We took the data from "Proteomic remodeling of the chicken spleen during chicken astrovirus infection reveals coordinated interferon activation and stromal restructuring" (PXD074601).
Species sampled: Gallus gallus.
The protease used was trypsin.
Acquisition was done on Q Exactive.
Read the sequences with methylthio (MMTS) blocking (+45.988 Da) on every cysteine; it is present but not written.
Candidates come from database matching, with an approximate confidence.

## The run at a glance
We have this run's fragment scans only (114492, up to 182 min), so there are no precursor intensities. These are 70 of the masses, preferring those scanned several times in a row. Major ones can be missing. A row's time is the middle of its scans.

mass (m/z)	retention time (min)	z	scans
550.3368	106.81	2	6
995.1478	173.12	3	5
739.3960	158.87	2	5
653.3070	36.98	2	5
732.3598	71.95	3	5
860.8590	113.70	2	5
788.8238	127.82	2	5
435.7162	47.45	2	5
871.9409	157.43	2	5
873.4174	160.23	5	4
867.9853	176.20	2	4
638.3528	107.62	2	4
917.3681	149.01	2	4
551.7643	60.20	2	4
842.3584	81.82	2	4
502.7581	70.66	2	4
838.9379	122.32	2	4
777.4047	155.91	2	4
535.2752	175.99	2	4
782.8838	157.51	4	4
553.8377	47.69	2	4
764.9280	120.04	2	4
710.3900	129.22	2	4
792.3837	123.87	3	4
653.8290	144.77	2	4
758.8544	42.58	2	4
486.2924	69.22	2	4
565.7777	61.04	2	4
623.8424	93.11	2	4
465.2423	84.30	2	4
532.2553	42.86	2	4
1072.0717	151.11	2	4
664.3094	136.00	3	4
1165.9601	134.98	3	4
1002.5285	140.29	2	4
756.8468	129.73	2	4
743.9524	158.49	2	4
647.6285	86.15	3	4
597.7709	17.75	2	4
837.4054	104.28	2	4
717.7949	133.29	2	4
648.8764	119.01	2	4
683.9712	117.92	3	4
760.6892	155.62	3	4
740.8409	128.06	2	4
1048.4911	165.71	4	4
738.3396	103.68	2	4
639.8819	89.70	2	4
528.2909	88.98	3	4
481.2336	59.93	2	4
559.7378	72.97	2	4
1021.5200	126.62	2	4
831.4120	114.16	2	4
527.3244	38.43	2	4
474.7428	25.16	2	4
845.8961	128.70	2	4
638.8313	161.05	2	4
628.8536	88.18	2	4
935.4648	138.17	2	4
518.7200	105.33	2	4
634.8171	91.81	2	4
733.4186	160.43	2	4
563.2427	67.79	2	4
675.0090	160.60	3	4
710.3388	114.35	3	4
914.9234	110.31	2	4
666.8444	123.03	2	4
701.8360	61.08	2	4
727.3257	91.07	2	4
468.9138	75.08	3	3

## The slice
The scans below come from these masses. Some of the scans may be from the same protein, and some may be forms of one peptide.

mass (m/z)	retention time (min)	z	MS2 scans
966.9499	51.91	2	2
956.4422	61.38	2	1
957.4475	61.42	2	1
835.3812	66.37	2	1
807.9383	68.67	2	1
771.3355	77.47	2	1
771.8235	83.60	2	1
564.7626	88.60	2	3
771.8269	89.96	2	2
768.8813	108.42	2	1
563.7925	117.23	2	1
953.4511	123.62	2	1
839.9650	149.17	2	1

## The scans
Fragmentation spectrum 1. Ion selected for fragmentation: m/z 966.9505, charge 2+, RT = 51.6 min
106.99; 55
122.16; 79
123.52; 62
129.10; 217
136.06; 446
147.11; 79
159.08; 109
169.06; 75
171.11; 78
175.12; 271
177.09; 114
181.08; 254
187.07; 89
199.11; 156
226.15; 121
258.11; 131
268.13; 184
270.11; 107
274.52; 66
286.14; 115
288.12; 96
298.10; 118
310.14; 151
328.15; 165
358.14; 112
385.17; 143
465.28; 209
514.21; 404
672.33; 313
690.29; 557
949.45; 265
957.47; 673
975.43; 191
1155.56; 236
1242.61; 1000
Peptide call: KPEMVSPTSPTSPTEGEAS with an M+1 precursor
Assignment confidence: 0.90
Also possible: none close
What each peak is:
y2-H2O: 159.08
int(EG-H2O): 169.06
int(PT-CO): 171.11
y2: 177.09
int(EG): 187.07
int(PT): 199.11
b2: 226.15
int(GEA): 258.11
int(SPT-H2O): 268.13
int(SPT): 286.14
y3-H2O: 288.12
int(PEM): 358.14
int(PTEG): 385.17
int(PTEGE): 514.21
b6: 672.33
y7: 690.29
b9: 957.47
y10: 975.43
b11: 1155.56
b12: 1242.61

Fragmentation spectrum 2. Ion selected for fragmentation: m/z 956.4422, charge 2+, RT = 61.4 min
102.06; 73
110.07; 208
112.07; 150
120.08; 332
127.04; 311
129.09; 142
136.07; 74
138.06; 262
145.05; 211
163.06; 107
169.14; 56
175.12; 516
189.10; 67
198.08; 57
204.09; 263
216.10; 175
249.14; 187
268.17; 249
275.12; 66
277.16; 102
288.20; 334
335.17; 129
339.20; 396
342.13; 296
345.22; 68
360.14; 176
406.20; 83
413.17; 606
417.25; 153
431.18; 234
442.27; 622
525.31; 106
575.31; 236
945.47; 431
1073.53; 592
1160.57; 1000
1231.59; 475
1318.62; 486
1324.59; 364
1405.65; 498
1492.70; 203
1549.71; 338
Peptide call: AGSFGSSSASGAANNASAELR
Assignment confidence: 0.99
Also possible: none close
What each peak is:
immonium E: 102.06
immonium F: 120.08
y1: 175.12
b3: 216.10
y2: 288.20
y3: 417.25
y5: 575.31
y9: 945.47
y11: 1073.53
y12: 1160.57
y13: 1231.59
y14: 1318.62
y15: 1405.65
y16: 1492.70
y17: 1549.71

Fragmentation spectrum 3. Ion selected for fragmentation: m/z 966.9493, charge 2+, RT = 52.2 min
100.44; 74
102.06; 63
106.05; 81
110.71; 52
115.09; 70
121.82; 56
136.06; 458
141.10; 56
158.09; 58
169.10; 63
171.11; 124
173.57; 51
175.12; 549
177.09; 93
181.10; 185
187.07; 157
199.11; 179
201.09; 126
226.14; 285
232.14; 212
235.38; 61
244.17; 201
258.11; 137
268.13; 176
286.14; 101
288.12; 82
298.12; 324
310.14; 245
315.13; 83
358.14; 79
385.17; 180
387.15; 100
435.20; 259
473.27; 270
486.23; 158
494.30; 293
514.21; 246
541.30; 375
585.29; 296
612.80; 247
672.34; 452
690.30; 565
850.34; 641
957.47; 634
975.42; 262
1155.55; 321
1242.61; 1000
Peptide call: KPEMVSPTSPTSPTEGEAS with an M+1 precursor
Assignment confidence: 0.90
Also possible: none close
What each peak is:
immonium E: 102.06
y1: 106.05
y2: 177.09
int(GEA): 258.11
int(SPT-H2O): 268.13
int(SPT): 286.14
y3-H2O: 288.12
int(PEM): 358.14
int(PTEG): 385.17
int(EGEA): 387.15
int(PTEGE): 514.21
b12-H2O++: 612.80
b6: 672.34
y7: 690.30
b9: 957.47
y10: 975.42
b11: 1155.55
b12: 1242.61

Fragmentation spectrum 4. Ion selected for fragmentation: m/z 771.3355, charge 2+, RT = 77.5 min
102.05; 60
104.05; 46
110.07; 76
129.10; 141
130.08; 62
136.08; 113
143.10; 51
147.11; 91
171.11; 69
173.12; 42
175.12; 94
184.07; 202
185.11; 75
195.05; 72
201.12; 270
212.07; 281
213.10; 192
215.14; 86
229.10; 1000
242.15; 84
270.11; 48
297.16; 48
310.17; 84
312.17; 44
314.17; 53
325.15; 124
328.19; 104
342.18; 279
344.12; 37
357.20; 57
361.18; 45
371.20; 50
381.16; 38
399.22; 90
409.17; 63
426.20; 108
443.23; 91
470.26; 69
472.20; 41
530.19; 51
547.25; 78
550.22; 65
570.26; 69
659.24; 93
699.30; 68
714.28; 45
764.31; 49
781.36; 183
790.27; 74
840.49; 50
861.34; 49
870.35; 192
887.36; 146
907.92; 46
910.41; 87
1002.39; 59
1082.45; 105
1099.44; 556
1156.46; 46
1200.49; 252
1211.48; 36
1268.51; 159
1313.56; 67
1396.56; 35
Peptide call: NNITPDGMEEMYK
Assignment confidence: 0.99
Also possible: none close
What each peak is:
immonium E: 102.05
immonium M: 104.05
immonium Y: 136.08
y1: 147.11
b2-NH3: 212.07
int(IT): 215.14
int(PDG): 270.11
y2: 310.17
b3-NH3: 325.15
b3: 342.18
b4-NH3: 426.20
b4: 443.23
int(PDGME): 530.19
y9++: 550.22
y4: 570.26
int(PDGMEE): 659.24
y5: 699.30
y7-NH3: 870.35
y7: 887.36
y8: 1002.39
y9: 1099.44
y10: 1200.49
y11: 1313.56

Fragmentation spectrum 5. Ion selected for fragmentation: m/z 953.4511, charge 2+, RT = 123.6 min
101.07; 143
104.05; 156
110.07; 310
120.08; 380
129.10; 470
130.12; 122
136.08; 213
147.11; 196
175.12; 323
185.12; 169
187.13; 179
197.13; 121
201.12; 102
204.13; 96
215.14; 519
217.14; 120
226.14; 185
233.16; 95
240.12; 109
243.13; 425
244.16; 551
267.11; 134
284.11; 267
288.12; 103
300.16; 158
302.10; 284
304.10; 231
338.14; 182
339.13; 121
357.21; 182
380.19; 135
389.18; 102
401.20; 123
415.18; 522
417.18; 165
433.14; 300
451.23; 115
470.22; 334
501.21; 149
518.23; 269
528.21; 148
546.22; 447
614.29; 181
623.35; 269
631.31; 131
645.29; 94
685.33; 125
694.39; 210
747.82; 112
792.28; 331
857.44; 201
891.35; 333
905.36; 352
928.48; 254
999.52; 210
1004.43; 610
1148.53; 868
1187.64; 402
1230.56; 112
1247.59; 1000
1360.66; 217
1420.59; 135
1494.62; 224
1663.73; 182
Peptide call: IEGDMIVCAAYAHELPK
Assignment confidence: 0.99
Also possible: none close
What each peak is:
immonium M: 104.05
immonium H: 110.07
y1-H2O: 129.10
immonium Y: 136.08
y1: 147.11
a2: 215.14
b2: 243.13
y2: 244.16
int(HE): 267.11
b3: 300.16
int(EGD): 302.10
int(GDM): 304.10
int(AHE): 338.14
int(HEL): 380.19
b4: 415.18
int(GDMI): 417.18
int(EGDM): 433.14
int(AHEL): 451.23
int(YAHE): 501.21
a5: 518.23
b5-H2O: 528.21
b5: 546.22
y5: 623.35
y6: 694.39
y7: 857.44
y8: 928.48
y9: 999.52
y10: 1148.53
y11-NH3: 1230.56
y11: 1247.59
y12: 1360.66
b13: 1420.59

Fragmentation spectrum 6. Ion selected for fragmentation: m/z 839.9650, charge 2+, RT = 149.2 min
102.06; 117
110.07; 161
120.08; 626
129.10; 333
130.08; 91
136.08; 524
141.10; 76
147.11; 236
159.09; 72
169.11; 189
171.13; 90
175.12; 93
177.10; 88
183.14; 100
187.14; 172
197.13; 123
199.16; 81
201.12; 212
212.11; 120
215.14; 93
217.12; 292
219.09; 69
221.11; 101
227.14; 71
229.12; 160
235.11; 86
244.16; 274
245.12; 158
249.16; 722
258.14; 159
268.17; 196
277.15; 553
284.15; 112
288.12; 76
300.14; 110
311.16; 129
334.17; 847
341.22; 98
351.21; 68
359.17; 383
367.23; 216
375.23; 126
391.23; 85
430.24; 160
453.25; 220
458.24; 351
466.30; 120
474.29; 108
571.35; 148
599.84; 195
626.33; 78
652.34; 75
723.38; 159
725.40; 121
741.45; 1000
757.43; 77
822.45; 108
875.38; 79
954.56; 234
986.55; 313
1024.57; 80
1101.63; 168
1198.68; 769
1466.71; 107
Peptide call: LYGFPFNVPAVVVEK
Assignment confidence: 0.99
Also possible: none close
What each peak is:
immonium F: 120.08
y1-H2O: 129.10
immonium Y: 136.08
y1: 147.11
int(VP): 197.13
int(VE): 229.12
a2: 249.16
y2-H2O: 258.14
int(VPA): 268.17
b2: 277.15
b3: 334.17
int(PFN): 359.17
y3: 375.23
int(PFNV): 458.24
int(PAVVV): 466.30
y4: 474.29
y11++: 599.84
int(PFNVPA): 626.33
y7: 741.45
y9: 954.56
y10: 1101.63
y11: 1198.68

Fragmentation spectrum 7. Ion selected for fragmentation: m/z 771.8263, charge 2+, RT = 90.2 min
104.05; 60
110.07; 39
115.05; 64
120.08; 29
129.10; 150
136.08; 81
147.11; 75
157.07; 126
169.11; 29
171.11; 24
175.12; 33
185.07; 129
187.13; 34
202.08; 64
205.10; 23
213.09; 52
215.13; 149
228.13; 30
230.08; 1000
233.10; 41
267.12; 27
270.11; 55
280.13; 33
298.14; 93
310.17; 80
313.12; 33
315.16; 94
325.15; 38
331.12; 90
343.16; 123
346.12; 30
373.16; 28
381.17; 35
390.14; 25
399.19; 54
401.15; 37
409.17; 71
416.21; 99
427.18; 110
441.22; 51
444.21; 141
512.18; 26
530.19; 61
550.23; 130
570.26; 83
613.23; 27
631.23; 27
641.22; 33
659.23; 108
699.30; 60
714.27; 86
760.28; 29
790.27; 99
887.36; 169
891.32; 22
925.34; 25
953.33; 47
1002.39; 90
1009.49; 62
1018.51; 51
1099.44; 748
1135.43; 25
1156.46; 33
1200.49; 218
Relative to scan 4, this peptide measures about 0.98 Da heavier. Shared peaks include scan 4's y2, y4, y5, y7, y8, y9, y9++ and y10. Moved by the same mass: that scan's b3 to 343.16, b4 to 444.21.
Peptide call: NN[+0.9840]ITPDGMEEMYK
Assignment confidence: 0.75
Also possible: N[+0.9840]NITPDGMEEMYK (0.25)
What each peak is (top candidate):
immonium M: 104.05
immonium Y: 136.08
y1: 147.11
a2: 202.08
b2: 230.08
y2: 310.17
a3: 315.16
b3-H2O: 325.15
b3: 343.16
int(MEE): 390.14
b4-NH3: 427.18
y3: 441.22
b4: 444.21
int(PDGME): 530.19
y9++: 550.23
y4: 570.26
int(PDGMEE): 659.23
y5: 699.30
y7: 887.36
y8: 1002.39
y9: 1099.44
y10: 1200.49

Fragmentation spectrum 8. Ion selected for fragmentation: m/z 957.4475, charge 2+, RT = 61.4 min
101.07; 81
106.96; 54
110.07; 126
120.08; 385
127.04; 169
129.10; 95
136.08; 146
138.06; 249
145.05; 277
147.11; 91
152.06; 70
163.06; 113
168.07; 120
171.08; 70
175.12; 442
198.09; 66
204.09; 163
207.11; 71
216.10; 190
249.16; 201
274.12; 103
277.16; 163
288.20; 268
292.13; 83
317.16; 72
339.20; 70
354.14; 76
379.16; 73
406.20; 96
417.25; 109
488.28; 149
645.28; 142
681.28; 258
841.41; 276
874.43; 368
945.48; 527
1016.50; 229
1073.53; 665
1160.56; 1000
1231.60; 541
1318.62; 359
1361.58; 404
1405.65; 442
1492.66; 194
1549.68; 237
Peptide call: AGSFGSSSASGAANNASAELR with an M+2 precursor
Assignment confidence: 0.99
Also possible: none close
What each peak is:
a2: 101.07
immonium F: 120.08
y1: 175.12
b3-H2O: 198.09
b3: 216.10
int(GSF-H2O): 274.12
y2: 288.20
int(GSF): 292.13
int(SFGS): 379.16
y3: 417.25
y4: 488.28
b8: 681.28
y8: 874.43
y9: 945.48
y10: 1016.50
y11: 1073.53
y12: 1160.56
y13: 1231.60
y14: 1318.62
y15: 1405.65

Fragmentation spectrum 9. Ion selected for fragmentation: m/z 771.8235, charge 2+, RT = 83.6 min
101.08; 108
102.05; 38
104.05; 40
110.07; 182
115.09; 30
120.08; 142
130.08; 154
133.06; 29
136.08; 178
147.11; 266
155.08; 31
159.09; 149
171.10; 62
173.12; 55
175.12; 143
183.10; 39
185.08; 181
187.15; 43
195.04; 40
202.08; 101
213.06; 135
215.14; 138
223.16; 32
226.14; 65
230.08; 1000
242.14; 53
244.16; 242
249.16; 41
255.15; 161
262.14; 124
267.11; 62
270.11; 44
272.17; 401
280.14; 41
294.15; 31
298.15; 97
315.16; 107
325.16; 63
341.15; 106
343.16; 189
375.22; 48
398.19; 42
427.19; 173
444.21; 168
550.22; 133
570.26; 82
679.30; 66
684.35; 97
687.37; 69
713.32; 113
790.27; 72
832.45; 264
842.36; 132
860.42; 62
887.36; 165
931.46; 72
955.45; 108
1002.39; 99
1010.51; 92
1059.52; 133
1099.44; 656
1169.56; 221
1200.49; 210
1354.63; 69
Compared with scan 4, this peptide measures about 0.98 Da heavier. Shared peaks include scan 4's y1, y4, y7, y8, y9, y9++ and y10. Moved by the same mass: that scan's b3 to 343.16, b4 to 444.21.
Peptide call: NN[+0.9840]ITPDGMEEMYK
Assignment confidence: 0.65
Also possible: N[+0.9840]NITPDGMEEMYK (0.30)
What each peak is (top candidate):
immonium M: 104.05
immonium Y: 136.08
y1: 147.11
int(IT-CO): 187.15
a2: 202.08
int(IT): 215.14
b2: 230.08
int(PDG): 270.11
a3: 315.16
b3: 343.16
b4: 444.21
y9++: 550.22
y4: 570.26
b7: 713.32
y7: 887.36
y8: 1002.39
y9: 1099.44
y10: 1200.49

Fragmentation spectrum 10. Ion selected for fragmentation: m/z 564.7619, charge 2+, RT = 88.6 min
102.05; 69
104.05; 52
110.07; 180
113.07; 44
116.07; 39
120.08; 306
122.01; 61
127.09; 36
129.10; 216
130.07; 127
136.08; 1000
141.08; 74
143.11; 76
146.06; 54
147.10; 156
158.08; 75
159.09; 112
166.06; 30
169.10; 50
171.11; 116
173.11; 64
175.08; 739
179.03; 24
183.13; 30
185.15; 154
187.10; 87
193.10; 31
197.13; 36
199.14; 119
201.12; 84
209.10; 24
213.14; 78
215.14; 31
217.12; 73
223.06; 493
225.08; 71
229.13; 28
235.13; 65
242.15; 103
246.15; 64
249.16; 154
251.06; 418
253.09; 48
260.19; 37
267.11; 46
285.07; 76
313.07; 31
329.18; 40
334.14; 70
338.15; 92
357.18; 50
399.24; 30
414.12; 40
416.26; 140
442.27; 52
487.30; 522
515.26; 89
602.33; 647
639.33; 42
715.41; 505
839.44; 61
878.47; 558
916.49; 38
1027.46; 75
Peptide call: TCYLDAGLAR
Assignment confidence: 0.99
Also possible: none close
What each peak is:
immonium Y: 136.08
a2: 223.06
y2-NH3: 229.13
int(AGL): 242.15
int(CY-CO): 285.07
int(CY): 313.07
int(LDAG): 357.18
y4-NH3: 399.24
b3: 414.12
y4: 416.26
y5: 487.30
y6: 602.33
y7: 715.41
y8: 878.47
y9: 1027.46

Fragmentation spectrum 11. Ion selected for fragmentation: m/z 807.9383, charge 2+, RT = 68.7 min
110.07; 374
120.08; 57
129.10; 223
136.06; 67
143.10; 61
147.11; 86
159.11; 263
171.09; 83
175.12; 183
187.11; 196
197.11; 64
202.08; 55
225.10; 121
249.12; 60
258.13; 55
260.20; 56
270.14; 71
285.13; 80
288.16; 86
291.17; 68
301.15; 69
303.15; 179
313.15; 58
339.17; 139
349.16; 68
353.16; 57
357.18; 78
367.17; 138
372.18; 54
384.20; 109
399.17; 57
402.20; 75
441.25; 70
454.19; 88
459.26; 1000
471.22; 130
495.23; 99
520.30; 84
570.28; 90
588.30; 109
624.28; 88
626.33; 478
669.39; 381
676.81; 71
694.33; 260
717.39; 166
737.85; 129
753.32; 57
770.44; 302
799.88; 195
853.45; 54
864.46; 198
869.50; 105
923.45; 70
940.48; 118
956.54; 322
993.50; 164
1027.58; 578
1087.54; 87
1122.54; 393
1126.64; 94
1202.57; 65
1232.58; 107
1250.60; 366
Peptide call: SVTSNVASVTPIPAGSK
Assignment confidence: 0.99
Also possible: none close
What each peak is:
b2: 187.11
b3-H2O: 270.14
b3: 288.16
y3: 291.17
int(SNV): 301.15
int(PAGS): 313.15
b4-H2O: 357.18
int(VTSN): 402.20
y5-H2O: 441.25
y5: 459.26
b5-H2O: 471.22
b6-H2O: 570.28
b6: 588.30
y7: 669.39
y8: 770.44
y9: 869.50
y10: 956.54
y11: 1027.58
y12: 1126.64
Looks chimeric with: AASHQEEFGAEALTR (2+), giving y1 175.12, b4 367.17, b5 495.23, b6 624.28, y7 717.39, b7 753.32, y8 864.46, y9 993.50, y10 1122.54, y11 1250.60

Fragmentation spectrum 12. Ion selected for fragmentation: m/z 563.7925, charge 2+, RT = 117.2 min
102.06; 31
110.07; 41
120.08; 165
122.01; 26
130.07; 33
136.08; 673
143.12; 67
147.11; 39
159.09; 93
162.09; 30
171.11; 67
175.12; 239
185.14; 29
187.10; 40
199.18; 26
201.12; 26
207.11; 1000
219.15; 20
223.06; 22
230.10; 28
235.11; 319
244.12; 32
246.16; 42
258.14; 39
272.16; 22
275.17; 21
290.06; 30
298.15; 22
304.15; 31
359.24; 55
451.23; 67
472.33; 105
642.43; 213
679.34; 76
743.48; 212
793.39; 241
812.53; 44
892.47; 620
Peptide call: AYCTGLLLAR
Assignment confidence: 0.99
Also possible: none close
What each peak is:
immonium Y: 136.08
y1: 175.12
a2: 207.11
b2: 235.11
y2: 246.16
int(TGL): 272.16
y3: 359.24
y4: 472.33
y6: 642.43
y7: 743.48
y8: 892.47

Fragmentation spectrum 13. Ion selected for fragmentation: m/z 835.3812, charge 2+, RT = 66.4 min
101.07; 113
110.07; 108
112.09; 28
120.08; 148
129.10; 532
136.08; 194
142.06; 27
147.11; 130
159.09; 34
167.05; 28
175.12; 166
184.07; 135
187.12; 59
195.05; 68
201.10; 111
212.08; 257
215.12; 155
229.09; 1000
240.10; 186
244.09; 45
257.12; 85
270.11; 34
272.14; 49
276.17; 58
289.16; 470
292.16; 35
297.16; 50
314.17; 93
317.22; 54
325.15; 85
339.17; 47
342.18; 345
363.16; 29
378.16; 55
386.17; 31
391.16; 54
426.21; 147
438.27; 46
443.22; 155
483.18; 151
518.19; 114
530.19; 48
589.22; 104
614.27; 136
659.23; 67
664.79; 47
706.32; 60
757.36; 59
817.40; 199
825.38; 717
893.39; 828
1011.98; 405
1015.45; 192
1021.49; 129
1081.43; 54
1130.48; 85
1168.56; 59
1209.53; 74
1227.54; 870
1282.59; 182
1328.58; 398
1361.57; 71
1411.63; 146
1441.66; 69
Relative to scan 4, the neutral mass is about 128.09 Da heavier. The peaks in common include that scan's b3, b4 and y1. Shifted by that mass, divided by the ion's charge: scan 4's y2 to 438.27 (y3 here), y7 to 1015.45 (y8 here), y8 to 1130.48 (y9 here), y9 to 1227.54 (y10 here), y9++ to 614.27 (y10++ here).
Peptide call: NNITPDGMEEMYKK
Assignment confidence: 0.99
Also possible: none close
What each peak is:
immonium Y: 136.08
y1: 147.11
b2: 229.09
int(PDG): 270.11
b3-NH3: 325.15
b3: 342.18
y3: 438.27
b4: 443.22
int(PDGME): 530.19
y10++: 614.27
int(PDGMEE): 659.23
y11++: 664.79
y8: 1015.45
y9: 1130.48
y10-H2O: 1209.53
y10: 1227.54
y11: 1328.58
y12: 1441.66

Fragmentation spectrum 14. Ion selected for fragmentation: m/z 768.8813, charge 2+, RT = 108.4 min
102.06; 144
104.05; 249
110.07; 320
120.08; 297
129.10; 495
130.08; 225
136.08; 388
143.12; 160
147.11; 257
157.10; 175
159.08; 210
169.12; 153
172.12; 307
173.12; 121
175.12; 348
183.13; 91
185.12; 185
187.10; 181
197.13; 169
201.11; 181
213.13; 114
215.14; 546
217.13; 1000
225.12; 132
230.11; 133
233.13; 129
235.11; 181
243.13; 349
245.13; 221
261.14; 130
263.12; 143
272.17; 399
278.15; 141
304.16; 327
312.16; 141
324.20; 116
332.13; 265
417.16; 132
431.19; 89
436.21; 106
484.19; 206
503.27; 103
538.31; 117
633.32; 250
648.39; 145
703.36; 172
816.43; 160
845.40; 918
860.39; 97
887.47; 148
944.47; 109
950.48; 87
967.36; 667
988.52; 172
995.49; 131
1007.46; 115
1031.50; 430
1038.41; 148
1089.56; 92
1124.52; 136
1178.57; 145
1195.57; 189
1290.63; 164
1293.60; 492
Peptide call: EIVAEDDQVFLMK
Assignment confidence: 0.99
Also possible: none close
What each peak is:
a1: 102.06
immonium M: 104.05
immonium F: 120.08
a2: 215.14
b2-H2O: 225.12
b2: 243.13
y2: 278.15
y4: 538.31
y8: 995.49
y9: 1124.52
y10: 1195.57

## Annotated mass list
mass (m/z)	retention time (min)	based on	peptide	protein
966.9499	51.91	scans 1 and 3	KPEMVSPTSPTSPTEGEAS with an M+1 precursor	DYNC1LI1
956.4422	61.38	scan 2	AGSFGSSSASGAANNASAELR	DYNC1LI1
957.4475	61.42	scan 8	AGSFGSSSASGAANNASAELR with an M+2 precursor	DYNC1LI1
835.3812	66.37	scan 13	NNITPDGMEEMYKK	RPL5
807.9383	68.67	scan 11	SVTSNVASVTPIPAGSK	DYNC1LI1
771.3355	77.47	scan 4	NNITPDGMEEMYK	RPL5
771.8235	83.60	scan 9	NN[+0.9840]ITPDGMEEMYK (site uncertain)	RPL5
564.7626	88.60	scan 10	TCYLDAGLAR	RPL5
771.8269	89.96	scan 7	NN[+0.9840]ITPDGMEEMYK (site uncertain)	RPL5
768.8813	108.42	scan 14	EIVAEDDQVFLMK	DYNC1LI1
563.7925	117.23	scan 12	AYCTGLLLAR	RPL5
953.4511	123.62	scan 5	IEGDMIVCAAYAHELPK	RPL5
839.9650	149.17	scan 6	LYGFPFNVPAVVVEK	DYNC1LI1

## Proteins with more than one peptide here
- Scans 1, 2, 3, 6, 8, 11 and 14: 5 peptides of Cytoplasmic dynein 1 light intermediate chain 1 (DYNC1LI1, Q90828). These scans cover residues 7-27, 294-308, 356-368, 402-418 and 497-515 of its 515 residues.
- Scans 4, 5, 7, 9, 10, 12 and 13: 5 peptides of Large ribosomal subunit protein uL18 (RPL5, P22451). These scans cover residues 69-85, 98-107, 143-152 and 229-242 of its 297 residues.